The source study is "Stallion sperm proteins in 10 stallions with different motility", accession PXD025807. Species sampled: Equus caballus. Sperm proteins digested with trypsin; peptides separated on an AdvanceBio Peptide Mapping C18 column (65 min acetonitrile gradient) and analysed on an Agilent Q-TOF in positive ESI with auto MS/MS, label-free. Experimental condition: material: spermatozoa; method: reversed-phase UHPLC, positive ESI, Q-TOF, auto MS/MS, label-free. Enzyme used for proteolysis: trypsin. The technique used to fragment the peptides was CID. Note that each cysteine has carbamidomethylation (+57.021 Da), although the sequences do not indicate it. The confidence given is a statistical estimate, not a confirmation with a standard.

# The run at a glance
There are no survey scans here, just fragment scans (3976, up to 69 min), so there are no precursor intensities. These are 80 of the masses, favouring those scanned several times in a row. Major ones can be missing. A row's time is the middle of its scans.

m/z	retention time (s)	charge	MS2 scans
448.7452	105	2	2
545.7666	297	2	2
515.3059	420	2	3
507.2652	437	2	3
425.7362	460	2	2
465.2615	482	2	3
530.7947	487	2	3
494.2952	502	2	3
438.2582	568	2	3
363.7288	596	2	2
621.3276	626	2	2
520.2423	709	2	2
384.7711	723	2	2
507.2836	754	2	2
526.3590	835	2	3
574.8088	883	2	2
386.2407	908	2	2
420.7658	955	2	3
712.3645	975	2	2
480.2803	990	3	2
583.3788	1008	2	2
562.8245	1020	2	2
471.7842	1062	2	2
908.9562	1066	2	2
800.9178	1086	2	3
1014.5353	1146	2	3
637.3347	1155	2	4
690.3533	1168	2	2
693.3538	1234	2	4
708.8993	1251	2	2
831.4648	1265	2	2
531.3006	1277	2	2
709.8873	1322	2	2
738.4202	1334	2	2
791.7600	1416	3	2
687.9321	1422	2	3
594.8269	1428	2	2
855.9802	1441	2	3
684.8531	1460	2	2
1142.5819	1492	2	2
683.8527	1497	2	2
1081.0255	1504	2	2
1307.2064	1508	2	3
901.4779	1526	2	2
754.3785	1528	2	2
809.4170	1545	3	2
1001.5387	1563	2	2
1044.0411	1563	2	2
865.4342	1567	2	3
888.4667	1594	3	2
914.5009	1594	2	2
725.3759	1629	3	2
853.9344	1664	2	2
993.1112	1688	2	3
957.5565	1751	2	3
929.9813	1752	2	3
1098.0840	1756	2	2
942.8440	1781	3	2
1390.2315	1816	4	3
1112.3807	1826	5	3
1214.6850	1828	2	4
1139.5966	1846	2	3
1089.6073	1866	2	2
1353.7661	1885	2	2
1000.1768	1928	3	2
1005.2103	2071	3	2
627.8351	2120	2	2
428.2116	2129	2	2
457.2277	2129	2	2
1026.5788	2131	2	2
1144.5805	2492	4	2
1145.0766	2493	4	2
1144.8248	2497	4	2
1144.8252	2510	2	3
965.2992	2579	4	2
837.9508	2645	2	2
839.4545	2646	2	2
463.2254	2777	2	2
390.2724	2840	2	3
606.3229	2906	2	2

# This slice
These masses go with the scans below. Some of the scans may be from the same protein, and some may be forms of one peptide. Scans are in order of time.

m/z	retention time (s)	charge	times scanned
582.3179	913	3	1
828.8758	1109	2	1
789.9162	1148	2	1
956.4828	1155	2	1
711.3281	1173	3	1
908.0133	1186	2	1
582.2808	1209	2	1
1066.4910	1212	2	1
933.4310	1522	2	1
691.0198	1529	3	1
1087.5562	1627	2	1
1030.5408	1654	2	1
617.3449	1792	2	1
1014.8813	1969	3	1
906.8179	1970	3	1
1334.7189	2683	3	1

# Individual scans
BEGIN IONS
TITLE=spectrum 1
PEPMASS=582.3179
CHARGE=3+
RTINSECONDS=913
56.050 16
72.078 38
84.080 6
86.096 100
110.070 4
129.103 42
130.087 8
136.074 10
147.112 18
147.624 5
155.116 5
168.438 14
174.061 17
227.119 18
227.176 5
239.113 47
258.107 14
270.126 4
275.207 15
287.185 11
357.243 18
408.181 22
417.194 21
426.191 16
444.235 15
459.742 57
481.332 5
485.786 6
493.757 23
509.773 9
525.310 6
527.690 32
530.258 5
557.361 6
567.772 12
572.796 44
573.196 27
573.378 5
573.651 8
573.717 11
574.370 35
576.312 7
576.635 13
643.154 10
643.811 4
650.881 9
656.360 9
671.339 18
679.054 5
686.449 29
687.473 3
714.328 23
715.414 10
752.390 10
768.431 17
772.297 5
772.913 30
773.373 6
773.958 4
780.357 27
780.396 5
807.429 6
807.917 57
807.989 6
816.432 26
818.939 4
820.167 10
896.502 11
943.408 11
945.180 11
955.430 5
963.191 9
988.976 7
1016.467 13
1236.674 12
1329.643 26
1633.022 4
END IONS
Peptide candidates:
1. LSDEERETVLQGLKK: secure
From: Enkurin, TRPC channel interacting protein (ENKUR, F6VQA4)
Interpreted peaks:
  86.096 immonium L/I
  807.917 y(14)-17^2
  129.103 y(1)-18
  72.078 immonium V
  772.913 y(13)^2
  686.449 y(6)
  816.432 y(14)^2
  147.112 y(1)
  275.207 y(2)
  576.635 parent-17^3
  287.185 y(5)^2
  943.408 b(8)-17
  715.414 y(12)^2
  650.881 y(11)^2
  130.087 y(1)-17
  576.312 parent-18^3
  807.429 y(14)-18^2
  84.080 immonium K-17
  530.258 b(9)^2
  573.378 y(5)

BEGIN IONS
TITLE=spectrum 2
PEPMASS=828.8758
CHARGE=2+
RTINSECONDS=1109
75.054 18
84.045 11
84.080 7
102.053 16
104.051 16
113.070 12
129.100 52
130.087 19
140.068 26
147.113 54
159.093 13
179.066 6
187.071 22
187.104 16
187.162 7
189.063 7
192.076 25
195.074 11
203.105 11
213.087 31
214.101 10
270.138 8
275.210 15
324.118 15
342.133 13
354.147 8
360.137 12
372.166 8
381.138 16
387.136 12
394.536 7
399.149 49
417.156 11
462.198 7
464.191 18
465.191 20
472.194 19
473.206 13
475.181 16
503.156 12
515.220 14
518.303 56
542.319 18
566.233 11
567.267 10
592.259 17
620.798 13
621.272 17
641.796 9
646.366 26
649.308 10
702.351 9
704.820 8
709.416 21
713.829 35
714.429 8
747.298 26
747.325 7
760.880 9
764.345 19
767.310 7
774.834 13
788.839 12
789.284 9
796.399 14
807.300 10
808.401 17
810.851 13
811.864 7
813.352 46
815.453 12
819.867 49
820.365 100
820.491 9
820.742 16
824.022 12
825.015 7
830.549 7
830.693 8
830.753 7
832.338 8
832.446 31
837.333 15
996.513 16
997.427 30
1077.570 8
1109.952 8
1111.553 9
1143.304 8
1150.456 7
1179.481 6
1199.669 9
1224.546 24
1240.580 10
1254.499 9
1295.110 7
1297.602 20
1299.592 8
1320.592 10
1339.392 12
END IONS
Peptide candidates:
1. ETEGMNYWQGWKK: secure
From: Lysozyme D1 (LOC100055156, F7DXW1)
Interpreted peaks:
  820.365 parent-17^2
  518.303 y(4)
  147.113 y(1)
  129.100 y(1)-18
  819.867 parent-18^2
  399.149 b(4)-18
  713.829 y(11)^2
  832.446 y(6)
  213.087 b(2)-18
  747.298 b(12)-17^2
  646.366 y(5)
  187.071 internal EG
  1297.602 y(10)
  764.345 y(12)^2
  130.087 y(1)-17
  464.191 internal NYW
  102.053 a(1)
  104.051 immonium M
  275.210 y(2)
  159.093 immonium W
  620.798 y(9)^2
  342.133 b(3)-18
  360.137 b(3)
  203.105 a(2)
  417.156 b(4)
  807.300 b(7)-18
  649.308 y(10)^2
  1240.580 y(9)
  704.820 y(11)-18^2
  372.166 internal WQG
  84.080 immonium K-17

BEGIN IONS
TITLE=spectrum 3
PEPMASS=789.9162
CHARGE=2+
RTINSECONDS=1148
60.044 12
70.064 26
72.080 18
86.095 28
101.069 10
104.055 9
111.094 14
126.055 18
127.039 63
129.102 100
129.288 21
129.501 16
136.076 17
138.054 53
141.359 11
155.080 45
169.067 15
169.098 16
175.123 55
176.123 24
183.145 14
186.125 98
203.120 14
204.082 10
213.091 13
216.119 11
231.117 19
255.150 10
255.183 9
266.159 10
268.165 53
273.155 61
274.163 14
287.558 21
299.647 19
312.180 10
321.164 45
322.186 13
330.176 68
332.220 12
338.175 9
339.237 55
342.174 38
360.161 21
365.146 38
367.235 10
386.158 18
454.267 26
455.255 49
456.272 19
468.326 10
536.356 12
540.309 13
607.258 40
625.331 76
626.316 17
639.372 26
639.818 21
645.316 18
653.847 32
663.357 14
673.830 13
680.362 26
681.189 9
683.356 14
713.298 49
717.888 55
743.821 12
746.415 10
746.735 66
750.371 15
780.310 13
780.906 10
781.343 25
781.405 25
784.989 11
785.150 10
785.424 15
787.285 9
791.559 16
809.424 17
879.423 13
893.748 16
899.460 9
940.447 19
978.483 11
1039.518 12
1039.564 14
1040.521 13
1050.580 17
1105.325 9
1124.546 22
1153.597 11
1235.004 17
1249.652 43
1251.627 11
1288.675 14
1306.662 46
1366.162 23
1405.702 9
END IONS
Peptide candidates:
1. SGKGPIVMELQTYR: secure
From: Pyruvate dehydrogenase E1 component subunit alpha (PDHA2, A0A5F5PZG6)
Interpreted peaks:
  625.331 y(10)^2
  330.176 b(4)
  273.155 b(3)
  717.888 y(12)^2
  268.165 internal GPI
  1306.662 y(11)
  1249.652 y(10)
  653.847 y(11)^2
  86.095 immonium L/I
  70.064 immonium P
  680.362 y(5)
  639.372 b(7)
  781.405 parent-17^2
  940.447 y(7)
  645.316 y(11)-17^2
  72.080 immonium V
  136.076 immonium Y
  809.424 y(6)
  1288.675 y(11)-18
  663.357 y(5)-17
  540.309 b(6)
  1040.521 y(8)+i
  1039.518 y(8)
  60.044 a(1)
  255.150 b(3)-18
  780.906 parent-18^2
  101.069 immonium Q
  746.415 y(13)^2
  899.460 b(9)
  338.175 y(2)
  104.055 immonium M

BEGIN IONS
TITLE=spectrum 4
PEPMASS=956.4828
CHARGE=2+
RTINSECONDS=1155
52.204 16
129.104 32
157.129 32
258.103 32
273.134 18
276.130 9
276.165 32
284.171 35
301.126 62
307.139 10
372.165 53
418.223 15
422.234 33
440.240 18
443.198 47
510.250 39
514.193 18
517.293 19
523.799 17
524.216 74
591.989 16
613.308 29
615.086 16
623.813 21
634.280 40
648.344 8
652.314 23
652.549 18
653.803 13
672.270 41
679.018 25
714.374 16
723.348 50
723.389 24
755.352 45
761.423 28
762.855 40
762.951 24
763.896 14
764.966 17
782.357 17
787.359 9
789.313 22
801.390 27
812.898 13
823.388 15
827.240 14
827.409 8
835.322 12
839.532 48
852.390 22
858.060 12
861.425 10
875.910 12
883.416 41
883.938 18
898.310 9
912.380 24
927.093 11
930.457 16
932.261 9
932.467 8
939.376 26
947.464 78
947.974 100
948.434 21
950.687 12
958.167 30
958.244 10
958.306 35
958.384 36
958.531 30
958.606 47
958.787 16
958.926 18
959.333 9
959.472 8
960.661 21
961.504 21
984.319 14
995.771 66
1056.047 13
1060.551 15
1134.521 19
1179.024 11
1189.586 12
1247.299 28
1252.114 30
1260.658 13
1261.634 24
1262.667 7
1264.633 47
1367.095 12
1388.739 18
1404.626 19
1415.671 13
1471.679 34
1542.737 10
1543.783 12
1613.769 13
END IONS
Peptide candidates:
1. SGNQHKAEVEAIMEQLK: secure
From: Outer dense fiber protein 2 (ODF2, A0A3Q2H439)
Interpreted peaks:
  947.974 parent-17^2
  947.464 parent-18^2
  524.216 b(5)
  723.348 b(7)
  1264.633 b(12)
  883.416 b(16)^2
  762.855 b(14)^2
  761.423 y(6)
  652.314 b(6)
  852.390 b(8)
  961.504 y(8)
  623.813 b(12)-18^2
  517.293 y(4)
  1134.521 b(11)-17
  1388.739 y(12)
  1060.551 y(9)
  1260.658 y(11)
  1189.586 y(10)
  648.344 y(5)
Apparently also in the isolation window: YHAAPCNSIYNISFEK (2+), giving b(2) 301.126, b(3) 372.165, y(4) 510.250, b(12) 1404.626, y(12) 1471.679

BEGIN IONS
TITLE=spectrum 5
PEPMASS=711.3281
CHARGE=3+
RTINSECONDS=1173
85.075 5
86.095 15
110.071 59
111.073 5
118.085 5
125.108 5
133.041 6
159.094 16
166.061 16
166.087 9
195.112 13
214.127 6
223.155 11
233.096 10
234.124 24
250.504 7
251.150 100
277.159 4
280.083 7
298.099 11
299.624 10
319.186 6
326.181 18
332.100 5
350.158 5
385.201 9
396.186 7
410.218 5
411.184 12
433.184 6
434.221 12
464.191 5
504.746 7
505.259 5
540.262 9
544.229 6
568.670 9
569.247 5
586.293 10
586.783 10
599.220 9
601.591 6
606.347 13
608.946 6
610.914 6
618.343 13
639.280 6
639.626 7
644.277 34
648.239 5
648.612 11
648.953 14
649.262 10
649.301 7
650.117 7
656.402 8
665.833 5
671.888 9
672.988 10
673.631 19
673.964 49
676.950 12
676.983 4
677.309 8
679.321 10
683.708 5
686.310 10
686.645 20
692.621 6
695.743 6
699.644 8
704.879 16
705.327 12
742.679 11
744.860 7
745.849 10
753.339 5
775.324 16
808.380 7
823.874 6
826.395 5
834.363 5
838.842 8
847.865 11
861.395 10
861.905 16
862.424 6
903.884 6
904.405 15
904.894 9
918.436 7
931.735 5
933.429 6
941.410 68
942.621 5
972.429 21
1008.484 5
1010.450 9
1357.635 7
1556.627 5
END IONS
Peptide candidates:
1. LHCSGRPLSYWMTGCHLG: secure
From: Lysozyme B (LYZB, A0A077SA08)
Interpreted peaks:
  251.150 b(2)
  941.410 y(16)^2
  110.071 immonium H
  644.277 y(6)
  972.429 b(16)^2
  673.631 y(17)^3
  326.181 y(3)
  159.094 immonium W
  775.324 y(7)
  86.095 immonium L/I
  411.184 b(3)
  705.327 parent-18^3
  223.155 a(2)
  679.321 b(11)^2
  861.395 y(15)^2
  586.293 b(10)^2
  744.860 b(12)^2
  1357.635 b(11)
  504.746 b(9)^2
  808.380 b(7)
  396.186 b(7)-17^2
  823.874 b(14)^2
  133.041 immonium C(cam)
  903.884 b(15)^2
  111.073 immonium H+i

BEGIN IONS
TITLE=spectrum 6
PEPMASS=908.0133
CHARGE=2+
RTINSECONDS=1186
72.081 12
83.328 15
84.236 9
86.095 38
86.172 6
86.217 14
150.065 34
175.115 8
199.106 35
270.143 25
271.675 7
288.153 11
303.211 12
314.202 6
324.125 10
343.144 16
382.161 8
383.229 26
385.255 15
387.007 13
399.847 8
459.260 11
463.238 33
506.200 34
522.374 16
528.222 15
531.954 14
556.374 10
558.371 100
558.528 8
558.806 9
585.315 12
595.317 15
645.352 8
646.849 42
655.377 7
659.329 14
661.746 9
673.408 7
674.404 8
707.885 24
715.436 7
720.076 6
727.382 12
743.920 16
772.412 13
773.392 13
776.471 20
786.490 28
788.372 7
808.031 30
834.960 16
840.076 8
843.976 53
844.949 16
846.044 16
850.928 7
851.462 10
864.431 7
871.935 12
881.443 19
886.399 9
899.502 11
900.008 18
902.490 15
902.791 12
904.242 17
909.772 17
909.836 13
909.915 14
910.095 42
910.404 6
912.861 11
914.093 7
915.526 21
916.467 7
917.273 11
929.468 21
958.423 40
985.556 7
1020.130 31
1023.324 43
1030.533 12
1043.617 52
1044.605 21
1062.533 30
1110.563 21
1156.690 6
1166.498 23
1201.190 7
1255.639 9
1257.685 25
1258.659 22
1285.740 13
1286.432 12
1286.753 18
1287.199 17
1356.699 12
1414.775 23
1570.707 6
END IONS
Peptide candidates:
1. LSSIEELKEIDVGVRK: secure
From: Pyruvate dehydrogenase E1 component subunit alpha (PDHA2, A0A5F5PZG6)
Interpreted peaks:
  558.371 y(5)
  1043.617 y(9)
  86.095 immonium L/I
  786.490 y(7)
  383.229 b(4)-18
  270.143 b(3)-18
  707.885 y(12)^2
  1414.775 y(12)
  915.526 y(8)
  900.008 parent-17^2+i
  1286.753 y(11)+i
  834.960 b(15)^2
  385.255 y(3)-17
  659.329 b(6)
  1285.740 y(11)
  772.412 b(7)
  72.081 immonium V
  303.211 y(2)
  1356.699 b(12)
  288.153 b(3)
  899.502 parent-17^2
  851.462 y(15)^2
  655.377 y(6)-18
  673.408 y(6)
  1156.690 y(10)

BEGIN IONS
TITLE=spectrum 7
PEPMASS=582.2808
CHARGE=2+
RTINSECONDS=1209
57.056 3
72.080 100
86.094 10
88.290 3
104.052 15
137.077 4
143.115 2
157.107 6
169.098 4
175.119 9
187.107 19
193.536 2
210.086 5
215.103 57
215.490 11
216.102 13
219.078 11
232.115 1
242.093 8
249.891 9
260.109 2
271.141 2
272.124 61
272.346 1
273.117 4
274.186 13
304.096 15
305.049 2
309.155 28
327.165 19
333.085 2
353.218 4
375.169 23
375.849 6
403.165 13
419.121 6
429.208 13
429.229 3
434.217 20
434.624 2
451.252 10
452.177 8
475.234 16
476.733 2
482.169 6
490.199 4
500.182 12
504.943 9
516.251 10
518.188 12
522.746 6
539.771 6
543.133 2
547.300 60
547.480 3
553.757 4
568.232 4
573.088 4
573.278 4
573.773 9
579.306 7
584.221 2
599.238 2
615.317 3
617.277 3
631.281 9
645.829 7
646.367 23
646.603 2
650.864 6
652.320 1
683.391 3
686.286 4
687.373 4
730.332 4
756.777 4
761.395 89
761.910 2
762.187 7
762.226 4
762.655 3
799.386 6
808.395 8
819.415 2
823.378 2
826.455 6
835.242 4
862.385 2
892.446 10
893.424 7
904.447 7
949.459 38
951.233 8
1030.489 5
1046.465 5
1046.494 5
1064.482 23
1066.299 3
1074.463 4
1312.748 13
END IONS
Peptide candidates:
1. VDGMDVLCVR: secure
From: Pyruvate dehydrogenase E1 component subunit alpha (PDHA2, A0A5F5PZG6)
Interpreted peaks:
  72.080 immonium V
  761.395 y(6)
  272.124 b(3)
  547.300 y(4)
  215.103 b(2)
  949.459 y(8)
  375.169 a(4)
  646.367 y(5)
  1064.482 y(9)
  434.217 y(3)
  187.107 a(2)
  475.234 y(8)^2
  104.052 immonium M
  304.096 internal DGM
  274.186 y(2)
  403.165 b(4)
  500.182 b(5)-18
  518.188 b(5)
  892.446 y(7)
  86.094 immonium L/I
  573.773 parent-17^2
  175.119 y(1)
  419.121 internal DGMD
  157.107 y(1)-18
  1046.465 y(9)-18
  573.278 parent-18^2
  490.199 a(5)
  730.332 b(7)

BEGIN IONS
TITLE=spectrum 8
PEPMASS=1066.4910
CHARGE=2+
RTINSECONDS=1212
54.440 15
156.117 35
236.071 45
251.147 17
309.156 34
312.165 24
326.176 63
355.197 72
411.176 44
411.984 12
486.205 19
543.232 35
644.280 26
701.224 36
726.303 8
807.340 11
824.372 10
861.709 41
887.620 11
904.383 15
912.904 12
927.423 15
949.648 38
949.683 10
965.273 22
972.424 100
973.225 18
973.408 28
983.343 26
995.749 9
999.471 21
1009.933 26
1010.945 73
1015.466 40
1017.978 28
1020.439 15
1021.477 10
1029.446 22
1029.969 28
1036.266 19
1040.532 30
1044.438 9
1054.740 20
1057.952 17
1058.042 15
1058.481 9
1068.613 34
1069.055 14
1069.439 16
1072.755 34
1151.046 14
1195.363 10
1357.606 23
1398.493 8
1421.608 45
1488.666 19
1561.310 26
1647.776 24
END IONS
The same neutral mass as scan 5, at another charge. Shared peaks include that scan's b(2), b(3), b(11), b(16)^2, y(3) and y(6).
Peptide candidates:
1. LHCSGRPLSYWMTGCHLG: probable
From: Lysozyme B (LYZB, A0A077SA08)
Interpreted peaks:
  972.424 b(16)^2
  326.176 y(3)
  1421.608 y(12)
  411.176 b(3)
  543.232 y(5)
  644.280 y(6)
  1009.933 y(17)^2
  1357.606 b(11)
  1488.666 b(12)
  486.205 y(4)
  1057.952 parent-17^2
  251.147 b(2)
  1020.439 b(17)-17^2

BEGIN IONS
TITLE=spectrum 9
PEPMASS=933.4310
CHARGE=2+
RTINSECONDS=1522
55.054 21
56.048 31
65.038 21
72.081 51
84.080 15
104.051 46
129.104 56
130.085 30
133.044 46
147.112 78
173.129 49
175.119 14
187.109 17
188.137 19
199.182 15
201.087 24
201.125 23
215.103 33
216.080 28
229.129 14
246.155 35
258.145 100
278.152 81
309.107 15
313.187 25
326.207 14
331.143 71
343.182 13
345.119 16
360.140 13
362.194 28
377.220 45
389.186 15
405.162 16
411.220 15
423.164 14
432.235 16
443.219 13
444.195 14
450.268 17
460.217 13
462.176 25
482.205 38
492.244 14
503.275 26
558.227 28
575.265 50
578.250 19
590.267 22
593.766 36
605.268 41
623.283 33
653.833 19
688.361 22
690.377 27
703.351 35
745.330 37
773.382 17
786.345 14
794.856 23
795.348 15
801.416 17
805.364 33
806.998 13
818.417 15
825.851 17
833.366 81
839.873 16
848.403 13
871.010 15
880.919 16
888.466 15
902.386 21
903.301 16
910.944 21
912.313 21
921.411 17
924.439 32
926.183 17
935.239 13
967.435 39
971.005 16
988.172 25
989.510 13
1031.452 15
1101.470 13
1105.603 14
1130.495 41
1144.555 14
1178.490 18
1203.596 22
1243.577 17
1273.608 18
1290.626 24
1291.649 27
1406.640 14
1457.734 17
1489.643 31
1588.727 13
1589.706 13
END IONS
Peptide candidates: none found
Seems to contain ions of: AVCMLSNTTAIAEAWAR (2+), giving y(1) 175.119, y(2) 246.155, b(3) 331.143, y(3) 432.235, y(4) 503.275, b(5) 575.265, y(6) 703.351

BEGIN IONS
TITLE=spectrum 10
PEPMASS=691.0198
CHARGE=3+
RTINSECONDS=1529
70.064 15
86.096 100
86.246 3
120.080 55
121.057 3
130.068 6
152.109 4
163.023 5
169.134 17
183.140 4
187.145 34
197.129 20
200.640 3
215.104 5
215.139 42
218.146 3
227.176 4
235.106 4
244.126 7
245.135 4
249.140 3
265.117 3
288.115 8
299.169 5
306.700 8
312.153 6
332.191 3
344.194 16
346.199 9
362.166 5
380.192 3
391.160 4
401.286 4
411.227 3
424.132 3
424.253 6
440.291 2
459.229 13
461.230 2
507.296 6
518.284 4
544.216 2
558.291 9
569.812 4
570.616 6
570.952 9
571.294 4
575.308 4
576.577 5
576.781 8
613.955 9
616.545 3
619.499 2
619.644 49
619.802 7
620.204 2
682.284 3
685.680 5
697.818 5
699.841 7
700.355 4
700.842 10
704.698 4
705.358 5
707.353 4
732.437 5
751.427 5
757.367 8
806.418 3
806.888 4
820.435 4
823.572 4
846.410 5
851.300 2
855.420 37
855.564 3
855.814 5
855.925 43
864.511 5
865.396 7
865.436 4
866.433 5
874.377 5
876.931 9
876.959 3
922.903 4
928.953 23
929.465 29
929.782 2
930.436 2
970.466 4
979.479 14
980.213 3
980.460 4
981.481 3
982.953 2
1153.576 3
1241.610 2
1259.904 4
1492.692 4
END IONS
Peptide candidates:
1. ITFPVDFVTADKFEENAK: secure
From: Phosphoglycerate kinase 2 (PGK2, Q8MIF7)
Interpreted peaks:
  86.096 immonium L/I
  120.080 immonium F
  855.925 y(15)^2+i
  215.139 b(2)
  855.420 y(15)^2
  187.145 a(2)
  928.953 y(16)^2
  197.129 b(2)-18
  344.194 b(3)-18
  70.064 immonium P
  979.479 y(17)^2
  558.291 internal PVDFV
  570.952 y(15)^3+i
  576.781 y(10)^2
  288.115 internal TAD
  757.367 y(13)^2
  244.126 internal DK
  699.841 y(12)^2
  570.616 y(15)^3
  312.153 internal PVD
  846.410 y(15)-18^2
  215.104 internal VD
  970.466 y(17)-18^2
  865.436 y(7)
  820.435 b(7)
  806.888 y(14)^2
  980.460 y(8)
  218.146 y(2)
  332.191 y(3)
  461.230 y(4)

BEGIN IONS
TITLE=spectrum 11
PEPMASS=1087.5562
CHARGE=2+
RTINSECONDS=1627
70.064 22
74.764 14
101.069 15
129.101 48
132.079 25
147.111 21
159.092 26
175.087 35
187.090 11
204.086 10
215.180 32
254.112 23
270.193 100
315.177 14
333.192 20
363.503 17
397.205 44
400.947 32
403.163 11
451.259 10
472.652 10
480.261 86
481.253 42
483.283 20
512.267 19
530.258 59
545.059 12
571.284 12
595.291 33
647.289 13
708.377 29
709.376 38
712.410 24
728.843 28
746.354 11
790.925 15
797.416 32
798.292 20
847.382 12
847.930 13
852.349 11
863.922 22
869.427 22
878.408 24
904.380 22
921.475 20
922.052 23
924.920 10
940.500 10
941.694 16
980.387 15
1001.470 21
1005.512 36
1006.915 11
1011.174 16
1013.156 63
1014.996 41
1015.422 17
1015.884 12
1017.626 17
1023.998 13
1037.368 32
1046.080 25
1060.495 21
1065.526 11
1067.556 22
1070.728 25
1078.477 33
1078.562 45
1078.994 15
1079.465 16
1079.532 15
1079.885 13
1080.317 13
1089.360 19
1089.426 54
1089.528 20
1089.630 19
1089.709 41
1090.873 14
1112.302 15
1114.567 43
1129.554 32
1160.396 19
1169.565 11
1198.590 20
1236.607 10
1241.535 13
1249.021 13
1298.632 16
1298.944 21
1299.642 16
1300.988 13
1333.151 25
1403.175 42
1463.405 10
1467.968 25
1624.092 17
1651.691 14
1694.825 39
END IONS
Peptide candidates:
1. LRPTPFPMSSPSPALDFWK: secure
From: Chromosome 5 C1orf56 homolog (A0A9L0SLJ4)
Interpreted peaks:
  270.193 b(2)
  480.261 y(3)
  129.101 y(1)-18
  1078.562 parent-18^2
  397.205 internal PALD
  1114.567 b(10)
  1694.825 b(16)
  1005.512 b(18)-18^2
  595.291 y(4)
  1129.554 y(10)-18
  708.377 y(5)
  159.092 immonium W
  712.410 b(6)
  70.064 immonium P
  147.111 y(1)
  333.192 y(2)
  921.475 b(17)^2
  1299.642 b(12)+i
  1298.632 b(12)
  847.930 b(16)^2
  647.289 internal PFPMSS
  403.163 internal PMSS
  940.500 b(8)
  451.259 b(4)-17

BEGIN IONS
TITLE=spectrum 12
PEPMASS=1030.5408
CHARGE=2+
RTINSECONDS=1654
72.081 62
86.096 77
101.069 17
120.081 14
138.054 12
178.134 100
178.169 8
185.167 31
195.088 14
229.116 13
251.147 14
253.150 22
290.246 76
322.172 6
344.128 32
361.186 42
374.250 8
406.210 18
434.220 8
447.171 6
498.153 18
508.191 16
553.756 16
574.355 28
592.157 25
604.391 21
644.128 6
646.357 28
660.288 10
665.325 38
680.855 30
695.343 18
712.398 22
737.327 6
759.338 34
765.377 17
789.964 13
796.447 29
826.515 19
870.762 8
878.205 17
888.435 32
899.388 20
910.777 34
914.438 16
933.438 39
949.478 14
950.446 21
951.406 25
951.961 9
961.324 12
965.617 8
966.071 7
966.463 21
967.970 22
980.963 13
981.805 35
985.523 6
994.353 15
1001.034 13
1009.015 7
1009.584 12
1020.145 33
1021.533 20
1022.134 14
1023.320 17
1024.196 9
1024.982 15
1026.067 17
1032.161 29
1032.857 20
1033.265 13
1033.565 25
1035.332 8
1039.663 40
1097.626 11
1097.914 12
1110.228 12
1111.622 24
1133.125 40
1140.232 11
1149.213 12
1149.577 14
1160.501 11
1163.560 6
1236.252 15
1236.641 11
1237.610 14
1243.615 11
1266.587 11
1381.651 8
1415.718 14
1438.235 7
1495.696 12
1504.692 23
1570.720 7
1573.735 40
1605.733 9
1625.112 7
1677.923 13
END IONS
Against scan 7, the neutral mass is about 896.52 Da heavier. Recurring here: scan 7's y(3) and y(8). Moved by the same mass: scan 7's b(2) to 1111.622 (b(10) here).
Peptide candidates:
1. VNFIPGLRVDGMDVLCVR: uncertain
From: Pyruvate dehydrogenase E1 component subunit alpha (PDHA2, A0A5F5PZG6), if the peptide is right
Interpreted peaks:
  86.096 immonium L/I
  72.081 immonium V
  361.186 b(3)
  1111.622 b(10)
  1021.533 parent-18^2
  120.081 immonium F
  949.478 y(8)
  1415.718 y(12)-17
  434.220 y(3)
  1163.560 y(10)

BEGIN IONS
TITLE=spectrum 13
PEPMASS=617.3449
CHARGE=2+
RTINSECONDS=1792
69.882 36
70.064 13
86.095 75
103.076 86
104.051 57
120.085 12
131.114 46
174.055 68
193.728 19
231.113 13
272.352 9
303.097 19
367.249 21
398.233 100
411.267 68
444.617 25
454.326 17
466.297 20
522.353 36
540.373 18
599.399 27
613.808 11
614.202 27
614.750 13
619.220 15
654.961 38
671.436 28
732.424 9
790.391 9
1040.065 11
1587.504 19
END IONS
Peptide candidates:
1. [Acetyl]-MEFLQVLRR: probable
From: NADH dehydrogenase [ubiquinone] 1 alpha subcomplex subunit 12 (NDUFA12, F6UTA5)
Interpreted peaks:
  86.095 immonium L/I
  174.055 b(1)
  104.051 immonium M
  671.436 y(5)
  466.297 y(7)^2
  303.097 b(2)
  790.391 b(6)

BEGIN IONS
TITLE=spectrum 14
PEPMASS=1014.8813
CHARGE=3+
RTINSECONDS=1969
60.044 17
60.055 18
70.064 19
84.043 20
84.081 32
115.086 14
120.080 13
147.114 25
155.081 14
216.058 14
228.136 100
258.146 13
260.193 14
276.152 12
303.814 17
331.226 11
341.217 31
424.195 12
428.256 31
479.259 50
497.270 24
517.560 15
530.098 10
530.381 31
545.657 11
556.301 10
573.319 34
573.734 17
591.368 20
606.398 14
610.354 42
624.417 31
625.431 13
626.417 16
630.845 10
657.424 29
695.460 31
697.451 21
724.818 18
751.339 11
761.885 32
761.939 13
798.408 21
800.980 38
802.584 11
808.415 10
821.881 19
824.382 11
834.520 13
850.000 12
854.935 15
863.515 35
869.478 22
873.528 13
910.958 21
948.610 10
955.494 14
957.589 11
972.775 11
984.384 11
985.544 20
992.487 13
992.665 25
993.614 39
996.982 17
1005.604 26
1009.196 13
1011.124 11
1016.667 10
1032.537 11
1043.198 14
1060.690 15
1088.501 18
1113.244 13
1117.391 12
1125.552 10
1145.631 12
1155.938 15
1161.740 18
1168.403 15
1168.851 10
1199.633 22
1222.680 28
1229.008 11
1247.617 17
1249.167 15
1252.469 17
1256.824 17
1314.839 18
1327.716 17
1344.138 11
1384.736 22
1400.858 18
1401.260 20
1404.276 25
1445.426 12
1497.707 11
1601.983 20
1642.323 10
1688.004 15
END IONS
Peptide candidates:
1. RLLIQAPPGEFLNAFDDLCLLVRDEK: probable
From: F-actin-capping protein subunit alpha (LOC111773936, A0A3Q2HB92)
Interpreted peaks:
  573.319 y(9)^2
  761.885 y(12)^2
  84.081 immonium K-17
  695.460 b(6)
  428.256 y(7)-17^2
  624.417 b(5)
  1222.680 b(11)
  147.114 y(1)
  910.958 y(15)^2
  70.064 immonium P
  606.398 b(5)-18
  258.146 y(2)-18
  1009.196 parent-17^3
  120.080 immonium F
  1145.631 y(9)
  276.152 y(2)
  1032.537 y(8)
  630.845 y(10)^2

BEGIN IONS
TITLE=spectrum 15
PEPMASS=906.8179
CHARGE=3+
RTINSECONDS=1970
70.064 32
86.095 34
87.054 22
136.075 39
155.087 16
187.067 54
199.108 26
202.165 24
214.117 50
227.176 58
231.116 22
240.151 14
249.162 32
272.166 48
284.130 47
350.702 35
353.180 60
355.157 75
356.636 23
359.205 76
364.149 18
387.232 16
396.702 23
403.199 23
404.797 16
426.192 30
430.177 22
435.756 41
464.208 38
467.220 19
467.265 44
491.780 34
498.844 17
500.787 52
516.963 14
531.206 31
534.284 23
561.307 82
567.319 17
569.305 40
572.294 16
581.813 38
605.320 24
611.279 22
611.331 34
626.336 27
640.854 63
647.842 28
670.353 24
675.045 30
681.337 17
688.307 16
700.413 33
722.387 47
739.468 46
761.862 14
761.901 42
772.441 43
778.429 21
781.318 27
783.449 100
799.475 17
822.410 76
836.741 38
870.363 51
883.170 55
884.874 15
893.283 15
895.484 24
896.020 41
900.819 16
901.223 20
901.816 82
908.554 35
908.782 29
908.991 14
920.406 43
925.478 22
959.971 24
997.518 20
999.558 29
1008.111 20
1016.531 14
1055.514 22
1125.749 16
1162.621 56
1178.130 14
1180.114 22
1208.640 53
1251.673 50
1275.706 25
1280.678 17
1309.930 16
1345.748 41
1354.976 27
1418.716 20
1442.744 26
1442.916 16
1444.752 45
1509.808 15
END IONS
Peptide candidates:
1. RDWLVIPDAAAAYIYEAVNKVSPR with an M+1 precursor: probable
Interpreted peaks:
  783.449 b(6)
  359.205 y(3)
  1162.621 y(10)
  1208.640 b(11)
  214.117 internal AAA
  435.756 y(8)^2
  569.305 b(10)^2
  136.075 immonium Y
  581.813 y(10)^2
  350.702 y(6)^2
  86.095 immonium L/I
  700.413 y(6)
  70.064 immonium P
  999.558 y(9)
  1442.744 b(13)
  1275.706 y(11)
  959.971 b(17)^2
  1180.114 b(21)^2
  778.429 b(14)^2
  364.149 internal YEA
  799.475 y(7)
  900.819 parent-17^3
  1509.808 y(13)

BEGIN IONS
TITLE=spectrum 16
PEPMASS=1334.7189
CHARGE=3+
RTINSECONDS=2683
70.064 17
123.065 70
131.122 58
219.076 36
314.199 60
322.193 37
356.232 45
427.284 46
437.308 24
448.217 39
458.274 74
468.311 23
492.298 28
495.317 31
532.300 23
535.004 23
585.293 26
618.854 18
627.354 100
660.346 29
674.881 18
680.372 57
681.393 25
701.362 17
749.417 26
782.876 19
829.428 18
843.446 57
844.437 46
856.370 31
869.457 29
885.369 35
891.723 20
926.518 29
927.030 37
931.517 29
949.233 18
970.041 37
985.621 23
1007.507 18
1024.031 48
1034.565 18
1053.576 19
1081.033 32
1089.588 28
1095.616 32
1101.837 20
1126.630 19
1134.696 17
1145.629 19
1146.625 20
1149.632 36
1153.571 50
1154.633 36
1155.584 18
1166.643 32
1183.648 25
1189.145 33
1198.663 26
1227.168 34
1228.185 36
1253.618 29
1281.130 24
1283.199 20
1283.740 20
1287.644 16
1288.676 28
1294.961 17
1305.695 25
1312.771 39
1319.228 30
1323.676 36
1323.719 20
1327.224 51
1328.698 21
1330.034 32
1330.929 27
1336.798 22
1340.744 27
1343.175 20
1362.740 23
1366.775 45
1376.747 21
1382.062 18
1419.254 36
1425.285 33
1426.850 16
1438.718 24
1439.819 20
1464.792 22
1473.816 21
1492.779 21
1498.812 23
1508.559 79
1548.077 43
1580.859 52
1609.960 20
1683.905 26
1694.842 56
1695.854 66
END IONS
Peptide candidates:
1. APNYRQPIIISIMLQLSQQLSGINAVFYYSTGIFR: probable
From: Solute carrier family 2, facilitated glucose transporter member 3 (SLC2A3, A0A9L0RYT5)
Interpreted peaks:
  627.354 b(11)^2
  1695.854 y(15)+i
  843.446 y(7)
  680.372 y(6)
  1694.842 y(15)
  1153.571 y(9)
  1024.031 y(18)-17^2
  1366.775 b(12)
  970.041 b(17)^2
  322.193 y(2)
  1149.632 b(10)-17
  1154.633 b(20)^2
  1323.676 y(11)
  1425.285 b(26)^2
  1189.145 b(21)-18^2
  926.518 b(16)^2
  492.298 y(4)
  1089.588 b(19)-17^2
  749.417 b(13)^2
  437.308 internal PIII
  1498.812 b(27)^2
  1328.698 parent-18^3
  1283.199 b(23)^2
  1145.629 b(20)-18^2
  1053.576 b(9)
  674.881 b(12)-18^2
  70.064 immonium P

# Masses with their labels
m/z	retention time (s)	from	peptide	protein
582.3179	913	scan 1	LSDEERETVLQGLKK	ENKUR
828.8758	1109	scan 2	ETEGMNYWQGWKK	Lysozyme D1 (F7DXW1)
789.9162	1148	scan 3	SGKGPIVMELQTYR	PDHA2
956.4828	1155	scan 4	SGNQHKAEVEAIMEQLK	ODF2
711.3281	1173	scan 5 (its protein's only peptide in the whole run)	LHCSGRPLSYWMTGCHLG	LYZB (rests on one peptide)
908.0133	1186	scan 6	LSSIEELKEIDVGVRK	PDHA2
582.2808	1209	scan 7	VDGMDVLCVR	PDHA2
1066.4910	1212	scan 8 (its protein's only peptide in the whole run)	LHCSGRPLSYWMTGCHLG	LYZB (rests on one peptide)
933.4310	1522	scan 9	unassigned	-
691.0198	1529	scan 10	ITFPVDFVTADKFEENAK	PGK2
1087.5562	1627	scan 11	LRPTPFPMSSPSPALDFWK	Chromosome 5 C1orf56 homolog (A0A9L0SLJ4)
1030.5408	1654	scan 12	VNFIPGLRVDGMDVLCVR (uncertain)	PDHA2, if the peptide is right
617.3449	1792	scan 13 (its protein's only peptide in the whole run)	[Acetyl]-MEFLQVLRR	NDUFA12 (rests on one peptide)
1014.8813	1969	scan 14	RLLIQAPPGEFLNAFDDLCLLVRDEK	F-actin-capping protein subunit alpha (A0A3Q2HB92)
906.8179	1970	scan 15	RDWLVIPDAAAAYIYEAVNKVSPR with an M+1 precursor	-
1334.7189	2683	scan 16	APNYRQPIIISIMLQLSQQLSGINAVFYYSTGIFR	SLC2A3

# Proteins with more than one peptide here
- Scans 3, 6 and 7: 3 peptides of Pyruvate dehydrogenase E1 component subunit alpha (PDHA2, A0A5F5PZG6). These scans cover residues 303-312, 324-337 and 378-393 of its 439 residues. Scan 12 may belong here too.